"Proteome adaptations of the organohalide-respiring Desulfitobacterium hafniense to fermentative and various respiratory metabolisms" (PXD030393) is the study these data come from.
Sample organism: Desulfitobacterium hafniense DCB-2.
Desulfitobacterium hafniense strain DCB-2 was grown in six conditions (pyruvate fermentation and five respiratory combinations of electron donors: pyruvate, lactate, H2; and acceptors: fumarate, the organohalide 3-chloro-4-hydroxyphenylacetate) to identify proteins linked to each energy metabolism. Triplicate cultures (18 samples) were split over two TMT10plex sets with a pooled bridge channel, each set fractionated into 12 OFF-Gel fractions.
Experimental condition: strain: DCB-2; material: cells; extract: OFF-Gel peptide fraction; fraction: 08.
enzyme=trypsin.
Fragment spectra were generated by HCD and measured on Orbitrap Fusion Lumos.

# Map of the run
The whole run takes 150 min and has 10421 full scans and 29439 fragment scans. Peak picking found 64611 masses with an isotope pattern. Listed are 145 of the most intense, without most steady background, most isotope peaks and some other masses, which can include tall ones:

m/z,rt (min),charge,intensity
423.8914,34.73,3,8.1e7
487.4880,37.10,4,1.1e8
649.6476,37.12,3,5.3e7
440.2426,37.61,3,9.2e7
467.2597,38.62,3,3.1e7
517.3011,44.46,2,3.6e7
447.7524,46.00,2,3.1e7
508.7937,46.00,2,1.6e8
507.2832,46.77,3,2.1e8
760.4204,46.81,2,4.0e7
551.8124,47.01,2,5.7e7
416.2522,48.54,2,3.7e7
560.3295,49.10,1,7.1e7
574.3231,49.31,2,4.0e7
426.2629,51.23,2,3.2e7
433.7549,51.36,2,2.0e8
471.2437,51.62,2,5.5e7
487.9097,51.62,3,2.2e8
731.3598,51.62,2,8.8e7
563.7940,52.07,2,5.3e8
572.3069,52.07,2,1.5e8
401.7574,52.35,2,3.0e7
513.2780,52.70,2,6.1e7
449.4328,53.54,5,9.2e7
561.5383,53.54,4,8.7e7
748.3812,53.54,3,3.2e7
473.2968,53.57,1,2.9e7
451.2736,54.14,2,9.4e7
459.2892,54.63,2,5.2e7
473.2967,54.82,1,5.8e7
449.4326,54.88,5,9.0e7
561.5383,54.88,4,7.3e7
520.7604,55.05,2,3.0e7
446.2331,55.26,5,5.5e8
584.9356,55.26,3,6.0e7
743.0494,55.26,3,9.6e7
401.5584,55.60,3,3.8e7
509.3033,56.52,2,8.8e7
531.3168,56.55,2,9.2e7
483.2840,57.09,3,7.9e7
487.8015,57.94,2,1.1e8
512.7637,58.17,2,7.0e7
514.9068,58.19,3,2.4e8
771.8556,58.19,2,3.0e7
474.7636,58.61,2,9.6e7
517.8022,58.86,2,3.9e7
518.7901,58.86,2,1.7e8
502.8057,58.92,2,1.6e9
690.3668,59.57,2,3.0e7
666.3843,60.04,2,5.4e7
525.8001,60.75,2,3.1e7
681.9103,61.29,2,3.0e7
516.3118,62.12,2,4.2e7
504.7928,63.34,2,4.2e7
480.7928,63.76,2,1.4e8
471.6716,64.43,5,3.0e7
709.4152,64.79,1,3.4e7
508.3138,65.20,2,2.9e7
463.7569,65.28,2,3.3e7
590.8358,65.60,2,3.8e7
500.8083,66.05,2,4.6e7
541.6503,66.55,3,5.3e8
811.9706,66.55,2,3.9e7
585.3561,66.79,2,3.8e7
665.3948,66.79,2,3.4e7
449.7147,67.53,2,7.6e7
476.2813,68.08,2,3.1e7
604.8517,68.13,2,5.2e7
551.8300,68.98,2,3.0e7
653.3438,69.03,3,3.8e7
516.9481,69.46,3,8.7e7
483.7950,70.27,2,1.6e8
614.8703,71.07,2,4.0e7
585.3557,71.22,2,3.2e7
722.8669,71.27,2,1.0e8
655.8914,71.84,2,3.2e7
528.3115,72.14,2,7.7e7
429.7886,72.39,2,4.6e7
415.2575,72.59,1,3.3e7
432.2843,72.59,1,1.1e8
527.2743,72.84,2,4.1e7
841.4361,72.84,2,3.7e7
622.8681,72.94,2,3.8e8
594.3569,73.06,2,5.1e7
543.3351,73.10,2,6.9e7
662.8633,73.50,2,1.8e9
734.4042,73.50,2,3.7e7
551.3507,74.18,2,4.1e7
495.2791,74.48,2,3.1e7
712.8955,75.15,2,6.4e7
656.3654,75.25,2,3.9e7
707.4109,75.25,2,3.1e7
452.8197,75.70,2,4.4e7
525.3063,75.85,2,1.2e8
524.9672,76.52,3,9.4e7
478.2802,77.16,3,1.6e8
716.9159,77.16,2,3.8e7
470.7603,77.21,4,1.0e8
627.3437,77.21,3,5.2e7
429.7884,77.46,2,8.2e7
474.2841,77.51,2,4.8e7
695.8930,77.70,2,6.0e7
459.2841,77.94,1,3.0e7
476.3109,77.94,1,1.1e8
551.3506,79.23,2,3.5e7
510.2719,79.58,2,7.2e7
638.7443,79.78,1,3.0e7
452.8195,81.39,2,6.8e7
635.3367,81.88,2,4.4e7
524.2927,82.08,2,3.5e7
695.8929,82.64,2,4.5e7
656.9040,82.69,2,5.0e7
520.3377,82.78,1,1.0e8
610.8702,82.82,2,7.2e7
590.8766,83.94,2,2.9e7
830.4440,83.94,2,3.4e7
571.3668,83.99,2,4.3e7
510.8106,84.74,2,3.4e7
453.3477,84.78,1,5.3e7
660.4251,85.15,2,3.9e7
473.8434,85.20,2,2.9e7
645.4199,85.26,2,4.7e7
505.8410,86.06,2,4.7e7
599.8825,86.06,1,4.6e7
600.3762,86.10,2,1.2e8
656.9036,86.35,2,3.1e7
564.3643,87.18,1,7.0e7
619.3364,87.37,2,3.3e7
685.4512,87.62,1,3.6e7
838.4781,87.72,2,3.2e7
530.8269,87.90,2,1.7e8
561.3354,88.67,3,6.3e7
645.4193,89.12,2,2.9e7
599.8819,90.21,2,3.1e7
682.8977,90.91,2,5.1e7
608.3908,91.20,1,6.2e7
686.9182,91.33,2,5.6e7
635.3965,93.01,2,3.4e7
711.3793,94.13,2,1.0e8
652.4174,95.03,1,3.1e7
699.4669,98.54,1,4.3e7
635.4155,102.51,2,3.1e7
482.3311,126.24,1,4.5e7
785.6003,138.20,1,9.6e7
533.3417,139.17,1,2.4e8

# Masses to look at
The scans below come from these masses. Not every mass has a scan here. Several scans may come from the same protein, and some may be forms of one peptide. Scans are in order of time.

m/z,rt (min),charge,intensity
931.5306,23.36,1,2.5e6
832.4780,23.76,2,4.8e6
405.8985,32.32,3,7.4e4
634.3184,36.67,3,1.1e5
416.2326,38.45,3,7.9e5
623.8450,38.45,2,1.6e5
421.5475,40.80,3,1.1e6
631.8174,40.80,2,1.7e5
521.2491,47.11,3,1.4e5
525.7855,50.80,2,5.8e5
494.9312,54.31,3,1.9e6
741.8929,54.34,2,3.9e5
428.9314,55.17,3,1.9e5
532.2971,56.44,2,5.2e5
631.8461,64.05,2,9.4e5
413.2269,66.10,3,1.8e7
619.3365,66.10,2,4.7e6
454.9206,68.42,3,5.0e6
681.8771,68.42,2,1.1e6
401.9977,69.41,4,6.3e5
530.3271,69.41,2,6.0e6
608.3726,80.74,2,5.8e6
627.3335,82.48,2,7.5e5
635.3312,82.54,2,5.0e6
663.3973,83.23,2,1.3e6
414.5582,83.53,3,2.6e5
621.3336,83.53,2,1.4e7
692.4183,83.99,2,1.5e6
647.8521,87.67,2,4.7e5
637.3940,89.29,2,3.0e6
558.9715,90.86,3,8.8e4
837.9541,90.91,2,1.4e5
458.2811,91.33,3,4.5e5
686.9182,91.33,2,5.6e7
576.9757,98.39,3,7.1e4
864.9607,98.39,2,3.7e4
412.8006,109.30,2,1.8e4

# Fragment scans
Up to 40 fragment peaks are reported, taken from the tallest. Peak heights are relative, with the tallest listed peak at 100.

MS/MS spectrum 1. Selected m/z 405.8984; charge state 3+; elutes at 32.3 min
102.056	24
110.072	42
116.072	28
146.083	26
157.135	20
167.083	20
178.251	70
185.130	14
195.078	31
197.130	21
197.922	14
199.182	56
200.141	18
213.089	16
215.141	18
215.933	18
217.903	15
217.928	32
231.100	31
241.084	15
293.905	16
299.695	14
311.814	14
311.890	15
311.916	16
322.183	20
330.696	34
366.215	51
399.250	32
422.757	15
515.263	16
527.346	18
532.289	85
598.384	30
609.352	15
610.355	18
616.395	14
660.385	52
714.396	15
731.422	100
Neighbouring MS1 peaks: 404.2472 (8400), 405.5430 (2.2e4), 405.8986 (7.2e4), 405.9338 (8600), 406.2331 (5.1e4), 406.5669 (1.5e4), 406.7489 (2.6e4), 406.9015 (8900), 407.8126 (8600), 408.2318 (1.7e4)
Best hit: no confident match

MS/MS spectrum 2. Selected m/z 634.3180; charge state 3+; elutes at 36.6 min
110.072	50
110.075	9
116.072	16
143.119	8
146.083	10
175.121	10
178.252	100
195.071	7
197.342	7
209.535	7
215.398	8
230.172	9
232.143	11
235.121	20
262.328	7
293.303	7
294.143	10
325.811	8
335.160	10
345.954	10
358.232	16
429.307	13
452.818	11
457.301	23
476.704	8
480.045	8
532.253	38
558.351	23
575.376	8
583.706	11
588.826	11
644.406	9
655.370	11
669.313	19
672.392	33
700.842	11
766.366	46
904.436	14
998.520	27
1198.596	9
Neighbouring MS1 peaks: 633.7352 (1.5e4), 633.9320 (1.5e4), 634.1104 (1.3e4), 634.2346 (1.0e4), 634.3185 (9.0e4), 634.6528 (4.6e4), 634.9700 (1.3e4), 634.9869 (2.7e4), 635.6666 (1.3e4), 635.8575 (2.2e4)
Best hit: no reliable match

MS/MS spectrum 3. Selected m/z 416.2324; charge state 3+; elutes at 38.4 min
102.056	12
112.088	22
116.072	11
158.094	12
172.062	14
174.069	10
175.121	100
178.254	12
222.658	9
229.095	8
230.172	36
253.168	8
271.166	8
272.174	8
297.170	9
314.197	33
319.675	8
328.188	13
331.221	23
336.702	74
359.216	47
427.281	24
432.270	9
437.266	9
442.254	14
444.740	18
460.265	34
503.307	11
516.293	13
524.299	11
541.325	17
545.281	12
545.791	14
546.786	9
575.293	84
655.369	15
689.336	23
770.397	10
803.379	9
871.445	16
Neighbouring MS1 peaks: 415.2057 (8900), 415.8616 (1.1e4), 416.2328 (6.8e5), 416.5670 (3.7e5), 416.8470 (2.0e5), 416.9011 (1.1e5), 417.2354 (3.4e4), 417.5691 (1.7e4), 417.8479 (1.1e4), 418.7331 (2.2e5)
Best hit: [TMT6plex]-ETDNNLRR
Confidence in the match: 99%
Other contenders: none
Protein: Swt1-like HEPN domain-containing protein (Dhaf_0639, B8FV58)
Peak labels: 102.056 immonium E; 112.088 immonium R-NH3; 158.094 y1-NH3; 175.121 y1; 222.658 y3 2+; 229.095 int. NN; 230.172 tag ion; 271.166 y4-NH3 2+; 314.197 y2-NH3; 328.188 y5-NH3 2+; 331.221 y2; 336.702 y5 2+; 359.216 b1; 427.281 y3-NH3; 432.270 a2; 442.254 b2-H2O; 444.740 y7 2+; 460.265 b2; 541.325 y4-NH3; 575.293 b3; 655.369 y5-NH3; 689.336 b4; 770.397 y6-NH3; 803.379 b5; 871.445 y7-NH3

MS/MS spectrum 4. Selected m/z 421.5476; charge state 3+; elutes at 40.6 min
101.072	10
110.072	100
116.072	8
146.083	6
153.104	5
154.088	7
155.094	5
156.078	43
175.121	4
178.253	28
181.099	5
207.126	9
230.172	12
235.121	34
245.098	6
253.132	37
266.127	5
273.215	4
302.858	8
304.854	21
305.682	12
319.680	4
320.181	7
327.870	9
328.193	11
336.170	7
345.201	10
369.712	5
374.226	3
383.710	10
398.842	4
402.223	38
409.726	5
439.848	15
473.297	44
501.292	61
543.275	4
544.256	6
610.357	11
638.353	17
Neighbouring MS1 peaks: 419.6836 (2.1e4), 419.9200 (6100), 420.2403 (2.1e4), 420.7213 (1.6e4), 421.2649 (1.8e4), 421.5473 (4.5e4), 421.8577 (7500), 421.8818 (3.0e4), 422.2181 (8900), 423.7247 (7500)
Best hit: [TMT6plex]-DGVHQPM[Oxidation]PH
Confidence in the match: 80%
Other contenders: [TMT6plex]-DGVHQP[Oxidation]MPH (15%)
The fragments leave the site open.
Protein: Prokaryotic membrane lipoprotein lipid attachment site profile (Dhaf_3190, B8G1F8)
Peak labels (best match): 101.072 immonium Q; 110.072 immonium H; 156.078 y1; 230.172 tag ion; 235.121 y2-H2O; 245.098 int. PM[Oxidation]; 253.132 y2; 266.127 int. HQ; 319.680 b4 2+; 336.170 y3-CH4SO; 345.201 b1; 374.226 a2; 383.710 b5 2+; 402.223 b2; 473.297 a3; 501.292 b3; 610.357 a4; 638.353 b4

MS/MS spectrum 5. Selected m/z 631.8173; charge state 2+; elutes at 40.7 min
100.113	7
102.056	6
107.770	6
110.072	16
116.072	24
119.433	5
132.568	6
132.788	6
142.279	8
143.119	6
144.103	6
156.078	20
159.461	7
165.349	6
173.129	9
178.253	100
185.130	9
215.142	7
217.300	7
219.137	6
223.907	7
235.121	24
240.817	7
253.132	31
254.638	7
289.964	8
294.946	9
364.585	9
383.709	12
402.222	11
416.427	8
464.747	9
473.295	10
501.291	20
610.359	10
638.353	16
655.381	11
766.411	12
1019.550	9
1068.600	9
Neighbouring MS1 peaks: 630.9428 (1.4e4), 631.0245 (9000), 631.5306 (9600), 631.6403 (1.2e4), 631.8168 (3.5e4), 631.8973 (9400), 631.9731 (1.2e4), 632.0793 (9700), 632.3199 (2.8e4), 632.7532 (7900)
Best hit: [TMT6plex]-DGVHQPM[Oxidation]PH
Confidence in the match: 85%
Other contenders: [TMT6plex]-DGVHQP[Oxidation]MPH (10%)
The fragments leave the site open.
Protein: Prokaryotic membrane lipoprotein lipid attachment site profile (Dhaf_3190, B8G1F8)
Peak labels (best match): 110.072 immonium H; 156.078 y1; 235.121 y2-H2O; 253.132 y2; 383.709 b5 2+; 402.222 b2; 473.295 a3; 501.291 b3; 610.359 a4; 638.353 b4; 766.411 b5

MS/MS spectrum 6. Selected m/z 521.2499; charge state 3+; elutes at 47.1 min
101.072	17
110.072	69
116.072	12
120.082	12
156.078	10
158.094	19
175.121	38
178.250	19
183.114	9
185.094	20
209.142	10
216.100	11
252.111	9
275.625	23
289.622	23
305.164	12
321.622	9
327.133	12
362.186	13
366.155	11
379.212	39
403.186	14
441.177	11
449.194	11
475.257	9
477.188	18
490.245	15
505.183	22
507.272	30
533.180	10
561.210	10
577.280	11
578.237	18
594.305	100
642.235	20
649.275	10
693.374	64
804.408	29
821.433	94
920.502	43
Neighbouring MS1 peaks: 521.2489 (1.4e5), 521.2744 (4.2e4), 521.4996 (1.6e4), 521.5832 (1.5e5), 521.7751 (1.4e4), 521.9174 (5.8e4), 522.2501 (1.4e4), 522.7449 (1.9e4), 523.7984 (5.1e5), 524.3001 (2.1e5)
Best hit: M[Oxidation]ENNHVQVSQGFR
Confidence in the match: 90%
Other contenders: MENNH[Oxidation]VQVSQGFR (10%)
The fragments leave the site open.
Protein: Swt1-like HEPN domain-containing protein (Dhaf_0639, B8FV58)
Peak labels (best match): 101.072 immonium Q; 110.072 immonium H; 120.082 immonium F; 158.094 y1-NH3; 175.121 y1; 216.100 int. SQ; 252.111 int. NH; 305.164 y2-NH3; 321.622 b5 2+; 327.133 b3-CH4SO; 362.186 y3-NH3; 366.155 int. NNH; 379.212 y3; 441.177 b4-CH4SO; 490.245 y4-NH3; 507.272 y4; 577.280 y5-NH3; 578.237 b5-CH4SO; 594.305 y5; 642.235 b5; 693.374 y6; 804.408 y7-NH3; 821.433 y7; 920.502 y8

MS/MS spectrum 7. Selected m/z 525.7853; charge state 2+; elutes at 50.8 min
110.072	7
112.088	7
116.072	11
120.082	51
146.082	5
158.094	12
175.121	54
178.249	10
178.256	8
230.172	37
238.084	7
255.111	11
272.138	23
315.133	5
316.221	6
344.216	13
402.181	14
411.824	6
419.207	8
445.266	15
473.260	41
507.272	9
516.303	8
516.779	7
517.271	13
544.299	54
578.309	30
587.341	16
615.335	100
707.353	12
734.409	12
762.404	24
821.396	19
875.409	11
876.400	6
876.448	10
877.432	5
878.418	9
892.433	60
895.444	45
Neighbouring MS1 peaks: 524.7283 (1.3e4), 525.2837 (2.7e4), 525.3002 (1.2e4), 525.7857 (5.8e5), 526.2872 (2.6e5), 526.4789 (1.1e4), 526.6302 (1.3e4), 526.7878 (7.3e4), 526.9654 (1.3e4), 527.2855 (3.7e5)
Best hit: [TMT6plex]-NEAAFNR
Confidence in the match: 99%
Other contenders: none
Protein: Prokaryotic membrane lipoprotein lipid attachment site profile (Dhaf_3690, B8FR19)
Peak labels: 112.088 immonium R-NH3; 120.082 immonium F; 158.094 y1-NH3; 175.121 y1; 230.172 tag ion; 272.138 y2-NH3; 316.221 a1; 344.216 b1; 419.207 y3-NH3; 445.266 a2; 473.260 b2; 507.272 y4; 516.303 a3; 516.779 precursor-H2O 2+; 517.271 precursor-NH3 2+; 544.299 b3; 578.309 y5; 587.341 a4; 615.335 b4; 707.353 y6; 734.409 a5; 762.404 b5; 876.448 b6

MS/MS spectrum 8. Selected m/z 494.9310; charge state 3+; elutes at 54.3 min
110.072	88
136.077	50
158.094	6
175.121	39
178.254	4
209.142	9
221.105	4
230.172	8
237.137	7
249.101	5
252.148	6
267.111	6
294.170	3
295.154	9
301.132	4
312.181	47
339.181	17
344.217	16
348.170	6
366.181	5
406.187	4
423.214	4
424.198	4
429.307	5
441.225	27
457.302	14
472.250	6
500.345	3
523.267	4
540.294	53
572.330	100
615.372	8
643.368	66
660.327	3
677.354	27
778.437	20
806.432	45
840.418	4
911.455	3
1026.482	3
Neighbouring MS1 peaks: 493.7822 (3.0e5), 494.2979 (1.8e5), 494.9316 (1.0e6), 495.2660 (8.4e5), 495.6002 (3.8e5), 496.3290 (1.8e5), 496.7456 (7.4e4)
Best hit: [TMT6plex]-NLDAYHVEHR
Confidence in the match: 99%
Other contenders: none
Protein: Transcriptional regulator, CdaR (Dhaf_1182, B8G125)
Peak labels: 110.072 immonium H; 136.077 immonium Y; 158.094 y1-NH3; 175.121 y1; 209.142 int. HV-CO; 230.172 tag ion; 237.137 int. HV; 249.101 int. EH-H2O; 267.111 int. EH; 294.170 y2-H2O; 295.154 y2-NH3; 301.132 int. YH; 312.181 y2; 339.181 y5 2+; 344.217 b1; 348.170 int. HVE-H2O; 366.181 int. HVE; 423.214 y3-H2O; 424.198 y3-NH3; 429.307 a2; 441.225 y3; 457.302 b2; 472.250 b6 2+; 523.267 y4-NH3; 540.294 y4; 572.330 b3; 615.372 a4; 643.368 b4; 660.327 y5-NH3; 677.354 y5; 778.437 a5; 806.432 b5; 840.418 y6; 911.455 y7; 1026.482 y8

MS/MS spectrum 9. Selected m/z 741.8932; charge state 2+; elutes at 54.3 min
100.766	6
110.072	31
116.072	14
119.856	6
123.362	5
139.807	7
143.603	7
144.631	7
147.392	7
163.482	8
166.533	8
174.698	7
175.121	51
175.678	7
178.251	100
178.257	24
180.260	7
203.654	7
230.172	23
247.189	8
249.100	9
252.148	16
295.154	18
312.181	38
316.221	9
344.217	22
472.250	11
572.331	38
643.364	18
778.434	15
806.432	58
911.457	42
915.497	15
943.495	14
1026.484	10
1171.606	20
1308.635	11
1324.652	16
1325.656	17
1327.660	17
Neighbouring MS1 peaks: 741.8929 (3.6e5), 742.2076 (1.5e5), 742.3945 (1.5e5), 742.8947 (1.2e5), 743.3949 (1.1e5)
The same neutral mass as scan 8, in a different charge state and at about the same time. The peaks in common include that scan's b3, b4, b5, b6 2+, y1, y2, y7 and y8.
Best hit: [TMT6plex]-NLDAYHVEHR
Confidence in the match: 99%
Other contenders: none
Protein: Transcriptional regulator, CdaR (Dhaf_1182, B8G125)
Peak labels: 110.072 immonium H; 175.121 y1; 230.172 tag ion; 295.154 y2-NH3; 312.181 y2; 316.221 a1; 344.217 b1; 472.250 b6 2+; 572.331 b3; 643.364 b4; 778.434 a5; 806.432 b5; 911.457 y7; 915.497 a6; 943.495 b6; 1026.484 y8; 1171.606 b8

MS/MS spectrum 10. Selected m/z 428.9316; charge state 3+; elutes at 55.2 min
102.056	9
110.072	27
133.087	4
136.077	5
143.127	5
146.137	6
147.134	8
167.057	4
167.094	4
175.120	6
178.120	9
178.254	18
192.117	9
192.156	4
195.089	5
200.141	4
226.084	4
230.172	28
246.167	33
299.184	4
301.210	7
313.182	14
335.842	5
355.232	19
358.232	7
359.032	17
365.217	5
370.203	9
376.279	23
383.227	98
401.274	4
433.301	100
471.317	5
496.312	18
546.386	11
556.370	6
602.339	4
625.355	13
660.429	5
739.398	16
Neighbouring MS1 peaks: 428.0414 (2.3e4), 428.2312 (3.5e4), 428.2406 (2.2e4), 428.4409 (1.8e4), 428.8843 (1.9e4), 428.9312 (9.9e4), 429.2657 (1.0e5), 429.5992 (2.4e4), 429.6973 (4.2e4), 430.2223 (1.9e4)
Best hit: [TMT6plex]-H[Oxidation]IENIGK[TMT6plex]
Confidence in the match: 90%
Other contenders: none
Protein: Formate--tetrahydrofolate ligase 1 (fhs1, Q251P8)
Peak labels: 102.056 immonium E; 110.072 immonium H; 192.117 b1 2+; 230.172 tag ion; 313.182 b3 2+; 355.232 a1; 370.203 b4 2+; 376.279 y1; 383.227 b1; 433.301 y2; 496.312 b2; 546.386 y3; 625.355 b3; 660.429 y4; 739.398 b4

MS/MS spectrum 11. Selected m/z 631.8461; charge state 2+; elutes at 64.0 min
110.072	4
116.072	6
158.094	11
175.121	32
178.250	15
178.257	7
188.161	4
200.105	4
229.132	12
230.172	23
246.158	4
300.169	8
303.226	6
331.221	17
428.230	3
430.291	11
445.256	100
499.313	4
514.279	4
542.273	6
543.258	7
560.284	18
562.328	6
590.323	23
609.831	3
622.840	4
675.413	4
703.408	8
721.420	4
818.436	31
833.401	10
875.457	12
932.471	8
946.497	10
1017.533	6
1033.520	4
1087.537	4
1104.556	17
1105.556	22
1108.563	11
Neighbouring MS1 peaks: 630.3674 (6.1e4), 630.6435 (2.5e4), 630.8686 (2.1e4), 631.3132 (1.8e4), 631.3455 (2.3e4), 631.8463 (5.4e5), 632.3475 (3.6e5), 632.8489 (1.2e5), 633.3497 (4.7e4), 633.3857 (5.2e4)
Best hit: [TMT6plex]-TVC[Carbamidomethyl]LN[Deamidated]GAAAR
Confidence in the match: 99%
Other contenders: none
Protein: Aspartate 1-decarboxylase (panD, B8FZE1)
Peak labels: 158.094 y1-NH3; 175.121 y1; 200.105 int. GAA; 229.132 y2-NH3; 230.172 tag ion; 246.158 y2; 300.169 y3-NH3; 303.226 a1; 331.221 b1; 428.230 y5-NH3; 430.291 b2; 445.256 y5; 543.258 y6-NH3; 560.284 y6; 562.328 a3; 590.323 b3; 622.840 precursor-H2O 2+; 675.413 a4; 703.408 b4; 818.436 b5; 833.401 y8; 875.457 b6; 932.471 y9; 946.497 b7; 1017.533 b8

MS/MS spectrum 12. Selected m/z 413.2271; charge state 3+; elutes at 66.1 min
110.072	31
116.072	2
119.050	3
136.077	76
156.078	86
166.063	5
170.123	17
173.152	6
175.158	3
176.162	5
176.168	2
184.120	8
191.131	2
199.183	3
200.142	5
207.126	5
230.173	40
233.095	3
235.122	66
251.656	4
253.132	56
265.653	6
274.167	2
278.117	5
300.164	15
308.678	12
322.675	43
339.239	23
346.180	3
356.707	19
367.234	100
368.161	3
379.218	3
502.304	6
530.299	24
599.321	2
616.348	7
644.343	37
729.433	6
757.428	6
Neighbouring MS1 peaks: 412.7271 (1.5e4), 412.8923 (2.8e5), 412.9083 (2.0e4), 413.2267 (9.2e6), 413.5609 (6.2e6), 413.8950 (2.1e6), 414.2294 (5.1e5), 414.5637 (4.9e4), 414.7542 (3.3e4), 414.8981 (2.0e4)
Best hit: [TMT6plex]-HYNLIDPH
Confidence in the match: 99%
Other contenders: none
Protein: Ribonucleoside-diphosphate reductase (Dhaf_0267, B8G0R6)
Peak labels: 110.072 immonium H; 136.077 immonium Y; 156.078 y1; 184.120 b1 2+; 230.173 tag ion; 235.122 y2-H2O; 253.132 y2; 265.653 b2 2+; 278.117 int. YN; 322.675 b3 2+; 339.239 a1; 346.180 y6-NH3 2+; 367.234 b1; 368.161 y3; 379.218 b4 2+; 502.304 a2; 530.299 b2; 616.348 a3; 644.343 b3; 729.433 a4; 757.428 b4

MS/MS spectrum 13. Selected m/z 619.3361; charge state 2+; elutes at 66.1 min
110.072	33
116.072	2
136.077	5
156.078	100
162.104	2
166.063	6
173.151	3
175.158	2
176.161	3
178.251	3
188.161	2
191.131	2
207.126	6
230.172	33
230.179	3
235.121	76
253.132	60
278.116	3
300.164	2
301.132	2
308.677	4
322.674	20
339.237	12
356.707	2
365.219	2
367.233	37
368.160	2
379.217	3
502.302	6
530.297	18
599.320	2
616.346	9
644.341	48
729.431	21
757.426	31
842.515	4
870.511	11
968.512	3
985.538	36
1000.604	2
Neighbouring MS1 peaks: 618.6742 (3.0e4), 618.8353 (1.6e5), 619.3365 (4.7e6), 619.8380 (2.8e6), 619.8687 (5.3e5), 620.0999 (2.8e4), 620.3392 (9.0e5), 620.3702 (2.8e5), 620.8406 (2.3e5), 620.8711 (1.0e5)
Same neutral mass as scan 12, at another charge and at about the same time. Recurring here: scan 12's b1, b2, b3, b4, b4 2+, y1, y2 and y3.
Best hit: [TMT6plex]-HYNLIDPH
Confidence in the match: 99%
Other contenders: none
Protein: Ribonucleoside-diphosphate reductase (Dhaf_0267, B8G0R6)
Peak labels: 110.072 immonium H; 136.077 immonium Y; 156.078 y1; 230.172 tag ion; 235.121 y2-H2O; 253.132 y2; 278.116 int. YN; 339.237 a1; 367.233 b1; 368.160 y3; 379.217 b4 2+; 502.302 a2; 530.297 b2; 616.346 a3; 644.341 b3; 729.431 a4; 757.426 b4; 842.515 a5; 870.511 b5; 968.512 b6-NH3; 985.538 b6

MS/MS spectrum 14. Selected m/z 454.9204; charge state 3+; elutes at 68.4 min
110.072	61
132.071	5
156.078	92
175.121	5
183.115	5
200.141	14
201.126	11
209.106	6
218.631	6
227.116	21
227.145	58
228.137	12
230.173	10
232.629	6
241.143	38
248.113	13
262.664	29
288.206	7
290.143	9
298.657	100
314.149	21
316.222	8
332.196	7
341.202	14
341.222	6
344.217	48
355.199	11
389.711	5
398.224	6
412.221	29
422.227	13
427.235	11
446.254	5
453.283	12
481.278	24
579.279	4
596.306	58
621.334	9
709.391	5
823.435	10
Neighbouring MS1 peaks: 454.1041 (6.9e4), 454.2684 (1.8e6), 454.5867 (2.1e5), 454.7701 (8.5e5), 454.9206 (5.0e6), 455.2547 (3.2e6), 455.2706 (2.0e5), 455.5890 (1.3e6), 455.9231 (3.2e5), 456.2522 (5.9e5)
Best hit: [TMT6plex]-NHDINLLSAH
Confidence in the match: 99%
Other contenders: none
Protein: Metal dependent phosphohydrolase (Dhaf_3336, B8G2K4)
Peak labels: 110.072 immonium H; 156.078 y1; 183.115 int. LS-H2O; 200.141 int. IN-CO; 201.126 int. LS; 209.106 y2-H2O; 227.116 y2; 228.137 int. IN; 230.173 tag ion; 232.629 b2-NH3 2+; 241.143 b2 2+; 290.143 b3-NH3 2+; 298.657 b3 2+; 314.149 y3; 316.222 a1; 341.222 int. INL; 344.217 b1; 355.199 b4 2+; 412.221 b5 2+; 427.235 y4; 453.283 a2; 481.278 b2; 579.279 b3-NH3; 596.306 b3; 709.391 b4; 823.435 b5

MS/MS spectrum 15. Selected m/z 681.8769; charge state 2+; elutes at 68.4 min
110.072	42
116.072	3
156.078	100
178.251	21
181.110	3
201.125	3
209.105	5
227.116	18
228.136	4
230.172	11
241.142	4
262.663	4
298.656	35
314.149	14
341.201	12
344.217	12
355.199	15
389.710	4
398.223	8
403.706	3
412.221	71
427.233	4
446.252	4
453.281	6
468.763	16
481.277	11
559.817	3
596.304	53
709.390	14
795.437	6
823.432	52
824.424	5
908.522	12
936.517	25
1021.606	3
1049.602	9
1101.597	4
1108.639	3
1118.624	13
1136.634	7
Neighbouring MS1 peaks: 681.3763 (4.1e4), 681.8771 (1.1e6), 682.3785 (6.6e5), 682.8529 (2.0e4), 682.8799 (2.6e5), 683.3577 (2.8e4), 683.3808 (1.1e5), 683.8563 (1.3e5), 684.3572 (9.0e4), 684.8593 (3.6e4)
Same neutral mass as scan 14, in a different charge state and at about the same time. The peaks in common include that scan's b3, b4, b5, b5 2+, y1, y2, y3 and y4.
Best hit: [TMT6plex]-NHDINLLSAH
Confidence in the match: 99%
Other contenders: none
Protein: Metal dependent phosphohydrolase (Dhaf_3336, B8G2K4)
Peak labels: 110.072 immonium H; 156.078 y1; 201.125 int. LS; 209.105 y2-H2O; 227.116 y2; 228.136 int. IN; 230.172 tag ion; 314.149 y3; 344.217 b1; 403.706 b5-NH3 2+; 412.221 b5 2+; 427.233 y4; 453.281 a2; 468.763 b6 2+; 481.277 b2; 559.817 b8-H2O 2+; 596.304 b3; 709.390 b4; 795.437 a5; 823.432 b5; 908.522 a6; 936.517 b6; 1021.606 a7; 1049.602 b7; 1108.639 a8; 1118.624 b8-H2O; 1136.634 b8

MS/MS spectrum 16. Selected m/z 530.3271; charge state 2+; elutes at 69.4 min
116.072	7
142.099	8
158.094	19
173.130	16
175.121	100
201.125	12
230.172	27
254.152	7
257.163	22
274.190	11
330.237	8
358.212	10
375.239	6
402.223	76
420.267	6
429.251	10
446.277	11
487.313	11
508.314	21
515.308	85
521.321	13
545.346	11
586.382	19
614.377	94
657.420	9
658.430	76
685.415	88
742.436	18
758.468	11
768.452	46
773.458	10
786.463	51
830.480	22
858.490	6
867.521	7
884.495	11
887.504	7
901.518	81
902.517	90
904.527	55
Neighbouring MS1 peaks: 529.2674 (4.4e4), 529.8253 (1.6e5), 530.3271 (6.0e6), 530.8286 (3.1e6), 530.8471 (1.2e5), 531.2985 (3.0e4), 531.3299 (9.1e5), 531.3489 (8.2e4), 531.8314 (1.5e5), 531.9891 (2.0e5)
Best hit: [TMT6plex]-GDLVATVR
Confidence in the match: 99%
Other contenders: none
Protein: Glutamine--fructose-6-phosphate aminotransferase [isomerizing] (glmS, B8FX13)
Peak labels: 158.094 y1-NH3; 173.130 int. TV-CO; 175.121 y1; 201.125 int. TV; 230.172 tag ion; 257.163 y2-NH3; 274.190 y2; 358.212 y3-NH3; 375.239 y3; 402.223 b2; 429.251 y4-NH3; 446.277 y4; 487.313 a3; 515.308 b3; 521.321 precursor-H2O 2+; 545.346 y5; 586.382 a4; 614.377 b4; 657.420 a5; 658.430 y6; 685.415 b5; 758.468 a6; 768.452 b6-H2O; 773.458 y7; 786.463 b6; 867.521 b7-H2O

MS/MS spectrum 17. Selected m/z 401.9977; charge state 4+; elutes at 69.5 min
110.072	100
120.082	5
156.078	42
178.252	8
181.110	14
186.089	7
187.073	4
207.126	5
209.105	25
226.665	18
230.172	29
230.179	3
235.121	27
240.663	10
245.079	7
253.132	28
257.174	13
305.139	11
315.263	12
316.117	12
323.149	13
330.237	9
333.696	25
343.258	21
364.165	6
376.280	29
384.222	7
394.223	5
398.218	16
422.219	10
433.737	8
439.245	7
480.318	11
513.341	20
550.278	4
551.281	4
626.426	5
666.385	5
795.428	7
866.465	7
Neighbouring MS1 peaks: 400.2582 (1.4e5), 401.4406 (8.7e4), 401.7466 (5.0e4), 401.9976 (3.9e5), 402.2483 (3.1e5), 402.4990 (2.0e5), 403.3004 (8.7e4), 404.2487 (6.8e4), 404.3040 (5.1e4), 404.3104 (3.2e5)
Best hit: [TMT6plex]-LHADEAIIHK[TMT6plex]
Confidence in the match: 99%
Other contenders: none
Protein: aspartate kinase (Dhaf_3243, B8G1K9)
Peak labels: 110.072 immonium H; 181.110 int. HA-CO; 187.073 int. AD; 209.105 int. HA; 230.172 tag ion; 240.663 b2 2+; 245.079 int. DE; 257.174 y2 2+; 315.263 a1; 316.117 int. ADE; 333.696 b4 2+; 343.258 b1; 376.280 y1; 398.218 b5 2+; 433.737 b6 2+; 480.318 b2; 513.341 y2; 626.426 y3; 666.385 b4; 795.428 b5; 866.465 b6

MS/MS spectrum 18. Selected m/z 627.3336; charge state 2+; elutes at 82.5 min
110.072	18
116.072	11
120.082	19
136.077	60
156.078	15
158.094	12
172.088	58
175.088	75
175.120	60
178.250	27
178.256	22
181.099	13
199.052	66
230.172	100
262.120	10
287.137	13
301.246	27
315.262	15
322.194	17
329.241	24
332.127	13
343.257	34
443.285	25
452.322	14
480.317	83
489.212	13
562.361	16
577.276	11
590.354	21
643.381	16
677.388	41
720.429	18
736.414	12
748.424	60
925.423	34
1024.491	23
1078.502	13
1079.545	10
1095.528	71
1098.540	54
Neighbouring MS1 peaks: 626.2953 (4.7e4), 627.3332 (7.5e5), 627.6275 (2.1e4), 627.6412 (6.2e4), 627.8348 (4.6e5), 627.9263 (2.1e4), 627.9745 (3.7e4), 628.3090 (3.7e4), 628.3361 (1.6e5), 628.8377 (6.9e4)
Best hit: [TMT6plex]-VNFSAW[Oxidation]ER
Confidence in the match: 75%
Other contenders: another sequence or form (25%)
Protein: Formate--tetrahydrofolate ligase 1 (fhs1, Q251P8), if the peptide is right
Peak labels: 120.082 immonium F; 158.094 y1-NH3; 175.120 y1; 230.172 tag ion; 287.137 y2-NH3; 301.246 a1; 329.241 b1; 443.285 b2; 489.212 y3-NH3; 562.361 a3; 577.276 y4; 590.354 b3; 677.388 b4; 720.429 a5; 748.424 b5; 925.423 y7; 1079.545 b7

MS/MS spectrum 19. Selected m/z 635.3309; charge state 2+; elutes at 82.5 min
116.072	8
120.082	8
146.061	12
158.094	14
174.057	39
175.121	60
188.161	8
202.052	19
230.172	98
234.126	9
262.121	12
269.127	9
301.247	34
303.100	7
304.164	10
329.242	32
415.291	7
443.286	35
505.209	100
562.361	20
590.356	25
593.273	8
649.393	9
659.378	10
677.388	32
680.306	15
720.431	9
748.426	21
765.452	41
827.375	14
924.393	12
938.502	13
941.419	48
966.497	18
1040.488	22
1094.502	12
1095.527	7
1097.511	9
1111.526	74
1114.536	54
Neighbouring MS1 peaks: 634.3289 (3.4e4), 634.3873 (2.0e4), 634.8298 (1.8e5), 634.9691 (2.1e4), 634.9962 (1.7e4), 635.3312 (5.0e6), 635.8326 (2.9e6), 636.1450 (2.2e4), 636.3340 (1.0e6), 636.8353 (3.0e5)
Best hit: [TMT6plex]-VNFSAW[Dioxidation]ER
Confidence in the match: 90%
Other contenders: none
Protein: Formate--tetrahydrofolate ligase 1 (fhs1, Q251P8)
Peak labels: 120.082 immonium F; 158.094 y1-NH3; 175.121 y1; 230.172 tag ion; 234.126 int. NF-CO; 262.121 int. NF; 301.247 a1; 304.164 y2; 329.242 b1; 415.291 a2; 443.286 b2; 505.209 y3-NH3; 562.361 a3; 590.356 b3; 593.273 y4; 649.393 a4; 659.378 b4-H2O; 677.388 b4; 680.306 y5; 720.431 a5; 748.426 b5; 827.375 y6; 924.393 y7-NH3; 938.502 a6; 941.419 y7; 966.497 b6

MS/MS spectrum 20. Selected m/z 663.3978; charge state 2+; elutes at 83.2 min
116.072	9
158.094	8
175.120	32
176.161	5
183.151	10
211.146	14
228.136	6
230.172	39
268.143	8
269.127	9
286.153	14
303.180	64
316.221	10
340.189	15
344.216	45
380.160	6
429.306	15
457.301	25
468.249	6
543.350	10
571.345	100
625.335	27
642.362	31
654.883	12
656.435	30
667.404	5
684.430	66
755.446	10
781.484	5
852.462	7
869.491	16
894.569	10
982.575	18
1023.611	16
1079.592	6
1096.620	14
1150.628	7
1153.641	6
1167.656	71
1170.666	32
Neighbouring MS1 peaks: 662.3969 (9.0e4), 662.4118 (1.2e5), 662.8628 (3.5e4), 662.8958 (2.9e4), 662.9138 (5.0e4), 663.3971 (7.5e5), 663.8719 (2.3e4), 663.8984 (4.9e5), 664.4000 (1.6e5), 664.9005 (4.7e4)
Best hit: [TMT6plex]-NLNIPLEQR
Confidence in the match: 99%
Other contenders: none
Protein: Uncharacterized protein (Dhaf_3031, B8FZZ3)
Peak labels: 158.094 y1-NH3; 175.120 y1; 183.151 int. IP-CO; 211.146 int. IP; 228.136 int. LN; 230.172 tag ion; 286.153 y2-NH3; 303.180 y2; 316.221 a1; 340.189 int. PLE; 344.216 b1; 429.306 a2; 457.301 b2; 468.249 int. PLEQ; 543.350 a3; 571.345 b3; 625.335 y5-NH3; 642.362 y5; 654.883 precursor-NH3 2+; 656.435 a4; 667.404 b4-NH3; 684.430 b4; 755.446 y6; 781.484 b5; 852.462 y7-NH3; 869.491 y7; 894.569 b6; 982.575 y8; 1023.611 b7

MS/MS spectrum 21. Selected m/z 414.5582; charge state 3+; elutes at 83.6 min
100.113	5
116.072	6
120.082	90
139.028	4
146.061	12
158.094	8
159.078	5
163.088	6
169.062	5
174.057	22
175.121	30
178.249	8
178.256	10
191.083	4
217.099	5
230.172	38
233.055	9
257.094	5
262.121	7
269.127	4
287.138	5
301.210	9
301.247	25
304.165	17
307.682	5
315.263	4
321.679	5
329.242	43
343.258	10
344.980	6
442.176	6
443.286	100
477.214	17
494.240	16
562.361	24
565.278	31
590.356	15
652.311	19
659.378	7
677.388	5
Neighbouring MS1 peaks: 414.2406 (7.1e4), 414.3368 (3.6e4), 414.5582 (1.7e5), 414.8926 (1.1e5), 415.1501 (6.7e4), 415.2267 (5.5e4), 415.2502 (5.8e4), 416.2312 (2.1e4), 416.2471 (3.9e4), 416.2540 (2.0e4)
Compared with scan 19, this peptide measures about 27.99 Da lighter. Recurring here: scan 19's b1, b2, b3, b4, y1 and y2. Shifted by that mass: scan 19's y4 to 565.278, y5 to 652.311.
Best hit: [TMT6plex]-VNFSAW[Trp->Kynurenin]ER
Confidence in the match: 90%
Other contenders: none
Protein: Formate--tetrahydrofolate ligase 1 (fhs1, Q251P8)
Peak labels: 120.082 immonium F; 158.094 y1-NH3; 159.078 int. SA; 175.121 y1; 230.172 tag ion; 262.121 int. NF; 287.138 y2-NH3; 301.247 a1; 304.165 y2; 329.242 b1; 443.286 b2; 477.214 y3-NH3; 494.240 y3; 562.361 a3; 565.278 y4; 590.356 b3; 652.311 y5; 659.378 b4-H2O; 677.388 b4

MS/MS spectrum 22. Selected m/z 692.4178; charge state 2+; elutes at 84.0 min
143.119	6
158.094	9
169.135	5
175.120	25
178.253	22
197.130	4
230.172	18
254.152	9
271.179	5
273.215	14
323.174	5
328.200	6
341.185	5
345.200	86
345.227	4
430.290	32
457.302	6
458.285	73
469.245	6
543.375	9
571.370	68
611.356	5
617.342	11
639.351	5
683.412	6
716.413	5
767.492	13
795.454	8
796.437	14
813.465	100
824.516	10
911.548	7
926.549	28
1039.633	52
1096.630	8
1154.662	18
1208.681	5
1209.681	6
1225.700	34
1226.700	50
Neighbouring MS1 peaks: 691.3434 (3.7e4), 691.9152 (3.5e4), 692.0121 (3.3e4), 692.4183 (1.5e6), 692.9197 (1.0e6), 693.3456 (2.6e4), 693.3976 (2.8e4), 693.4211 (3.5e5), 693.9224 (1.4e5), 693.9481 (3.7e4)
Best hit: [TMT6plex]-DIIPVGSQGIR
Confidence in the match: 99%
Other contenders: none
Protein: PurM-like N-terminal domain-containing protein (Dhaf_3890, B8FSB8)
Peak labels: 158.094 y1-NH3; 169.135 int. PV-CO; 175.120 y1; 197.130 int. PV; 230.172 tag ion; 254.152 int. PVG; 271.179 y2-NH3; 328.200 y3-NH3; 341.185 int. PVGS; 345.200 b1; 345.227 y3; 430.290 a2; 458.285 b2; 469.245 int. PVGSQ; 543.375 a3; 571.370 b3; 617.342 y6; 683.412 precursor-H2O 2+; 716.413 y7; 767.492 b5; 795.454 y8-H2O; 796.437 y8-NH3; 813.465 y8; 824.516 b6; 911.548 b7; 926.549 y9; 1039.633 y10; 1096.630 b9

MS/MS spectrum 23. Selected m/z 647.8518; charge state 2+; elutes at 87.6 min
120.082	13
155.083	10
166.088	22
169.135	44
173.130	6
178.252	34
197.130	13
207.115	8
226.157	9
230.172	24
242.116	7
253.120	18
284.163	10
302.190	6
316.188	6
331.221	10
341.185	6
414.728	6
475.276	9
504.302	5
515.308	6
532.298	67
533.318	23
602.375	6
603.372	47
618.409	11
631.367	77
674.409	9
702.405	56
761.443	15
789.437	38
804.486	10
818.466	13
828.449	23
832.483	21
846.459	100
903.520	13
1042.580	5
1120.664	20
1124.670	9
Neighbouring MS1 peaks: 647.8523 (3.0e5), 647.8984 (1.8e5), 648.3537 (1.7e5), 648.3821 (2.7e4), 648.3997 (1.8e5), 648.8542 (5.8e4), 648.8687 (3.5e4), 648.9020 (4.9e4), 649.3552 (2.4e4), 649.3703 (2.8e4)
Best hit: [TMT6plex]-STGGVASGPVSF
Confidence in the match: 99%
Other contenders: none
Protein: Ribonucleoside-diphosphate reductase (Dhaf_0267, B8G0R6)
Peak labels: 120.082 immonium F; 155.083 int. GP; 166.088 y1; 169.135 int. PV-CO; 197.130 int. PV; 230.172 tag ion; 242.116 int. SGP; 253.120 y2; 284.163 int. PVS; 341.185 int. SGPV; 475.276 b3; 504.302 a4; 532.298 b4; 603.372 a5; 631.367 b5; 674.409 a6; 702.405 b6; 761.443 a7; 789.437 b7; 818.466 a8; 828.449 b8-H2O; 846.459 b8; 1042.580 b10

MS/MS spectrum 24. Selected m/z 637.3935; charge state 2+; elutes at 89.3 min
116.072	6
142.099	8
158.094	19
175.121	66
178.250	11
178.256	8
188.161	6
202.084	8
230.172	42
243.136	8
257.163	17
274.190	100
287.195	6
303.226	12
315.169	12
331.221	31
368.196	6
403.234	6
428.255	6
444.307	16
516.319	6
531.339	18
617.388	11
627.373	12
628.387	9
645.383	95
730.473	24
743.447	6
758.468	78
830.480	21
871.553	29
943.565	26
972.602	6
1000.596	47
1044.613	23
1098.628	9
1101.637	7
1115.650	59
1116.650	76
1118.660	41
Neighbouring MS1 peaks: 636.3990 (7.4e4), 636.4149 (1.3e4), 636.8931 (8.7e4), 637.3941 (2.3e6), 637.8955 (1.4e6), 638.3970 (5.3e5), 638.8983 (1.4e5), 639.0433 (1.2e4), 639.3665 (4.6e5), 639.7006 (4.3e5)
Best hit: [TMT6plex]-TLSNIIEVR
Confidence in the match: 99%
Other contenders: none
Protein: Glutamine--fructose-6-phosphate aminotransferase [isomerizing] (glmS, B8FX13)
Peak labels: 158.094 y1-NH3; 175.121 y1; 202.084 int. SN; 230.172 tag ion; 243.136 int. IE; 257.163 y2-NH3; 274.190 y2; 303.226 a1; 315.169 int. LSN; 331.221 b1; 403.234 y3; 428.255 int. LSNI; 444.307 b2; 516.319 y4; 531.339 b3; 617.388 a4; 627.373 b4-H2O; 628.387 precursor-H2O 2+; 645.383 b4; 730.473 a5; 743.447 y6; 758.468 b5; 830.480 y7; 871.553 b6; 943.565 y8; 972.602 a7; 1000.596 b7

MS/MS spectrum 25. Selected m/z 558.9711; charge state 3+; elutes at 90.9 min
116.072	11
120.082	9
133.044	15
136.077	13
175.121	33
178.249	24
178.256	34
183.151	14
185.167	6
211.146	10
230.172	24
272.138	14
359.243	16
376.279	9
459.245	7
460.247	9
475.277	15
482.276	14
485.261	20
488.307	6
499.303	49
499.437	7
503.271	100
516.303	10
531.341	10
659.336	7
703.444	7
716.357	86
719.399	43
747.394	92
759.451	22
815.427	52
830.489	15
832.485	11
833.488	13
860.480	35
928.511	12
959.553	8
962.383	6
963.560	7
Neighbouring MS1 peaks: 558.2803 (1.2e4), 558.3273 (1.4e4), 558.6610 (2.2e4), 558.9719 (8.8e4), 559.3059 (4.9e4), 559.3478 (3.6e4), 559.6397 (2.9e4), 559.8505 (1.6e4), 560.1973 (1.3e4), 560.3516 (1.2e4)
Best hit: [TMT6plex]-DGTPFLVGC[Carbamidomethyl]PINR
Confidence in the match: 99%
Other contenders: none
Protein: GHMP kinase (Dhaf_1308, B8G246)
Peak labels: 120.082 immonium F; 133.044 immonium C(cam); 175.121 y1; 183.151 int. PI-CO; 211.146 int. PI; 230.172 tag ion; 272.138 y2-NH3; 475.277 a3; 482.276 y4-NH3; 485.261 b3-H2O; 499.303 y4; 503.271 b3; 659.336 y5; 716.357 y6; 719.399 a5; 747.394 b5; 815.427 y7; 832.485 a6; 860.480 b6; 928.511 y8; 959.553 b7

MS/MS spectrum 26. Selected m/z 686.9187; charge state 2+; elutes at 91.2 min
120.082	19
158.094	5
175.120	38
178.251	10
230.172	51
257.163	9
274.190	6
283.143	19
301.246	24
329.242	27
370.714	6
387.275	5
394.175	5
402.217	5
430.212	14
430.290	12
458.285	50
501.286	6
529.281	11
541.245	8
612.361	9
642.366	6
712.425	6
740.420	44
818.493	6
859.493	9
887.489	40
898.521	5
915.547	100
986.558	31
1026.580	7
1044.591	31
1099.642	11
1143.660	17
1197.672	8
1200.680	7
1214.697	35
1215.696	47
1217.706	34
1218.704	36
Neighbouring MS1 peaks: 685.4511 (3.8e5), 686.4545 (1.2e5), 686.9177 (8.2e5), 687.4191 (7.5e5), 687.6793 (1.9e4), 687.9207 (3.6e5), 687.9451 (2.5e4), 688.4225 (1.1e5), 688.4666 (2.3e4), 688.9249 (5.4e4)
Best hit: [TMT6plex]-VEPGQFVIVR
Confidence in the match: 99%
Other contenders: none
Protein: Oxidoreductase FAD/NAD(P)-binding domain protein (Dhaf_3502, B8FQ59)
Peak labels: 120.082 immonium F; 158.094 y1-NH3; 175.120 y1; 230.172 tag ion; 257.163 y2-NH3; 274.190 y2; 283.143 int. PGQ; 301.246 a1; 329.242 b1; 387.275 y3; 430.212 int. PGQF; 430.290 a2; 458.285 b2; 529.281 int. PGQFV; 612.361 b4; 642.366 int. PGQFVI; 712.425 a5; 740.420 b5; 818.493 y7; 859.493 a6; 887.489 b6; 898.521 y8-NH3; 915.547 y8; 986.558 b7; 1026.580 y9-H2O; 1044.591 y9; 1099.642 b8

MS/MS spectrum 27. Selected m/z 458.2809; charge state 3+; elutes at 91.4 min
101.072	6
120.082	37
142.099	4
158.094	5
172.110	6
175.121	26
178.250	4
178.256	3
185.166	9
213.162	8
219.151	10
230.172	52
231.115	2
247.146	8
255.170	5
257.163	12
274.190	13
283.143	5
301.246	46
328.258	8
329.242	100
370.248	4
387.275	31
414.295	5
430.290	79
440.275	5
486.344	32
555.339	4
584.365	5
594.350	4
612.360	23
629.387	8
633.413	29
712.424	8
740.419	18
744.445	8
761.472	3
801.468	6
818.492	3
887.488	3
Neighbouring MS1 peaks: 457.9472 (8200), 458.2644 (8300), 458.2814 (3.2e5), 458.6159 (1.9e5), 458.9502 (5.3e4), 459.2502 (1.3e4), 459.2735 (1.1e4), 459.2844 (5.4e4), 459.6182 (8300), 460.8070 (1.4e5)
Same neutral mass as scan 26, in a different charge state and at about the same time. The peaks in common include scan 26's b1, b4, b5, b6, y1, y2, y3 and y7.
Best hit: [TMT6plex]-VEPGQFVIVR
Confidence in the match: 99%
Other contenders: none
Protein: Oxidoreductase FAD/NAD(P)-binding domain protein (Dhaf_3502, B8FQ59)
Peak labels: 101.072 immonium Q; 120.082 immonium F; 158.094 y1-NH3; 175.121 y1; 185.166 int. VI-CO; 213.162 int. VI; 219.151 int. FV-CO; 230.172 tag ion; 247.146 int. FV; 257.163 y2-NH3; 274.190 y2; 283.143 int. PGQ; 301.246 a1; 329.242 b1; 370.248 y3-NH3; 387.275 y3; 430.290 a2; 440.275 b2-H2O; 486.344 y4; 555.339 b3; 584.365 a4; 594.350 b4-H2O; 612.360 b4; 633.413 y5; 712.424 a5; 740.419 b5; 744.445 y6-NH3; 761.472 y6; 801.468 y7-NH3; 818.492 y7; 887.488 b6

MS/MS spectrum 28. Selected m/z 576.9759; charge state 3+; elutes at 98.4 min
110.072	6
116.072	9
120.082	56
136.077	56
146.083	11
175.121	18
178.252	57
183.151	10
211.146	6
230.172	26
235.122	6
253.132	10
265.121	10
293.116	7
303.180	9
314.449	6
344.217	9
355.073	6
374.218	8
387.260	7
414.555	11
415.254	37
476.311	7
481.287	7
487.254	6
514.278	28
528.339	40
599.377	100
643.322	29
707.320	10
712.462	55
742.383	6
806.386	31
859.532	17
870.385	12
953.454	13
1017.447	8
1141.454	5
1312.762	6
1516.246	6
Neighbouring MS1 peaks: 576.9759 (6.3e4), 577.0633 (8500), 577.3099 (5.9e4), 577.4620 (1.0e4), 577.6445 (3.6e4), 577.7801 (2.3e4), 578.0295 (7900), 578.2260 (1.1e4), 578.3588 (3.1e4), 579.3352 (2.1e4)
Best hit: [TMT6plex]-NALALFYEGM[Oxidation]AQR
Confidence in the match: 99%
Other contenders: none
Protein: GHMP kinase (Dhaf_1308, B8G246)
Peak labels: 120.082 immonium F; 136.077 immonium Y; 175.121 y1; 230.172 tag ion; 265.121 int. YE-CO; 293.116 int. YE; 303.180 y2; 344.217 b1; 374.218 y3; 387.260 a2; 415.254 b2; 514.278 y5-CH4SO; 528.339 b3; 599.377 b4; 643.322 y6-CH4SO; 707.320 y6; 712.462 b5; 806.386 y7-CH4SO; 859.532 b6; 870.385 y7; 953.454 y8-CH4SO; 1017.447 y8

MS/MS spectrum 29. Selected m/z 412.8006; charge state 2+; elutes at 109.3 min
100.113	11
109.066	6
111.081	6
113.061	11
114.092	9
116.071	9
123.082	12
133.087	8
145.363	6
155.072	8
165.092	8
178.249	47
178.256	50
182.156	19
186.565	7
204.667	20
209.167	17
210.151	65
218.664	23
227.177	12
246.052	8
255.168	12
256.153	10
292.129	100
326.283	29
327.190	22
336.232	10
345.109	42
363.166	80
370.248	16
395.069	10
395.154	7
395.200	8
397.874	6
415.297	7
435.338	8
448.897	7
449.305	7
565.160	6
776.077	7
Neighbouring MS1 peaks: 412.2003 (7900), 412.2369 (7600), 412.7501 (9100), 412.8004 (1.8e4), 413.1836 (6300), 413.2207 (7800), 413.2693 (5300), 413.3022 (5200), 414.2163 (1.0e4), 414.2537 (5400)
Best hit: unknown

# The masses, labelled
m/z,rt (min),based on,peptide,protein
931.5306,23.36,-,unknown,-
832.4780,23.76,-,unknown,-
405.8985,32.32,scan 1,unknown,-
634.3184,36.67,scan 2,unknown,-
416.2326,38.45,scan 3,[TMT6plex]-ETDNNLRR,Swt1-like HEPN domain-containing protein (B8FV58)
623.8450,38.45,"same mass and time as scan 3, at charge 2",[TMT6plex]-ETDNNLRR,Swt1-like HEPN domain-containing protein (B8FV58)
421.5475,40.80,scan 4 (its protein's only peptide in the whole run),[TMT6plex]-DGVHQPM[Oxidation]PH (site uncertain),Prokaryotic membrane lipoprotein lipid attachment site profile (B8G1F8) (rests on one peptide)
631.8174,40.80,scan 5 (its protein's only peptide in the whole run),[TMT6plex]-DGVHQPM[Oxidation]PH (site uncertain),Prokaryotic membrane lipoprotein lipid attachment site profile (B8G1F8) (rests on one peptide)
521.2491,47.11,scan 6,M[Oxidation]ENNHVQVSQGFR (site uncertain),Swt1-like HEPN domain-containing protein (B8FV58)
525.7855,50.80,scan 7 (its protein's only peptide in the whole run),[TMT6plex]-NEAAFNR,Prokaryotic membrane lipoprotein lipid attachment site profile (B8FR19) (rests on one peptide)
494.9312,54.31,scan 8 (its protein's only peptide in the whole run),[TMT6plex]-NLDAYHVEHR,"Transcriptional regulator, CdaR (B8G125) (rests on one peptide)"
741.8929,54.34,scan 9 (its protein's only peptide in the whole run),[TMT6plex]-NLDAYHVEHR,"Transcriptional regulator, CdaR (B8G125) (rests on one peptide)"
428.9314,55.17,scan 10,[TMT6plex]-H[Oxidation]IENIGK[TMT6plex],fhs1
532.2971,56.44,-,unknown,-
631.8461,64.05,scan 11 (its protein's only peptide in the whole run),[TMT6plex]-TVC[Carbamidomethyl]LN[Deamidated]GAAAR,panD (rests on one peptide)
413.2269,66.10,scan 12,[TMT6plex]-HYNLIDPH,Ribonucleoside-diphosphate reductase (B8G0R6)
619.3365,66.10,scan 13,[TMT6plex]-HYNLIDPH,Ribonucleoside-diphosphate reductase (B8G0R6)
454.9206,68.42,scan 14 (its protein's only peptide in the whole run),[TMT6plex]-NHDINLLSAH,Metal dependent phosphohydrolase (B8G2K4) (rests on one peptide)
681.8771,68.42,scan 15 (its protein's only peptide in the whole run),[TMT6plex]-NHDINLLSAH,Metal dependent phosphohydrolase (B8G2K4) (rests on one peptide)
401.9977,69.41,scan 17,[TMT6plex]-LHADEAIIHK[TMT6plex],aspartate kinase (B8G1K9)
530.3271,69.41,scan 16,[TMT6plex]-GDLVATVR,glmS
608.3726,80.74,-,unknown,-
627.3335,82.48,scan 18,[TMT6plex]-VNFSAW[Oxidation]ER (uncertain),"fhs1, if the peptide is right"
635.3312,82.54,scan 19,[TMT6plex]-VNFSAW[Dioxidation]ER,fhs1
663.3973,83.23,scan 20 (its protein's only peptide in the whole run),[TMT6plex]-NLNIPLEQR,Uncharacterized protein (B8FZZ3) (rests on one peptide)
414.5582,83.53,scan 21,[TMT6plex]-VNFSAW[Trp->Kynurenin]ER,fhs1
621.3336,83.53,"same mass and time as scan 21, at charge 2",[TMT6plex]-VNFSAW[Trp->Kynurenin]ER,fhs1
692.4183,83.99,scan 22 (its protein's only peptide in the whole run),[TMT6plex]-DIIPVGSQGIR,PurM-like N-terminal domain-containing protein (B8FSB8) (rests on one peptide)
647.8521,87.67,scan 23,[TMT6plex]-STGGVASGPVSF,Ribonucleoside-diphosphate reductase (B8G0R6)
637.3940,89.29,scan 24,[TMT6plex]-TLSNIIEVR,glmS
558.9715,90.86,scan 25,[TMT6plex]-DGTPFLVGC[Carbamidomethyl]PINR,GHMP kinase (B8G246)
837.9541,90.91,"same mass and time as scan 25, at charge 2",[TMT6plex]-DGTPFLVGC[Carbamidomethyl]PINR,GHMP kinase (B8G246)
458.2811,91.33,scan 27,[TMT6plex]-VEPGQFVIVR,Oxidoreductase FAD/NAD(P)-binding domain protein (B8FQ59)
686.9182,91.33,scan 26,[TMT6plex]-VEPGQFVIVR,Oxidoreductase FAD/NAD(P)-binding domain protein (B8FQ59)
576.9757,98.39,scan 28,[TMT6plex]-NALALFYEGM[Oxidation]AQR,GHMP kinase (B8G246)
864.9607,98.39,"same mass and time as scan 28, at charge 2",[TMT6plex]-NALALFYEGM[Oxidation]AQR,GHMP kinase (B8G246)
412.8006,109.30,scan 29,unknown,-

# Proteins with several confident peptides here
- Scans 3 and 6: 2 peptides of Swt1-like HEPN domain-containing protein (Dhaf_0639, B8FV58). These scans cover residues 1-13 and 834-841 of its 1137 residues.
- Scans 10, 19 and 21: 2 peptides of Formate--tetrahydrofolate ligase 1 (fhs1, Q251P8). These scans cover residues 40-47 and 363-369 of its 556 residues. Scan 18 may belong here too.
- Scans 12, 13 and 23: 2 peptides of Ribonucleoside-diphosphate reductase (Dhaf_0267, B8G0R6). These scans cover residues 146-157 and 224-231 of its 1153 residues.
- Scans 16 and 24: 2 peptides of Glutamine--fructose-6-phosphate aminotransferase [isomerizing] (glmS, B8FX13). These scans cover residues 139-146 and 528-536 of its 607 residues.
- Scans 25 and 28: 2 peptides of GHMP kinase (Dhaf_1308, B8G246). These scans cover residues 22-34 and 205-217 of its 329 residues.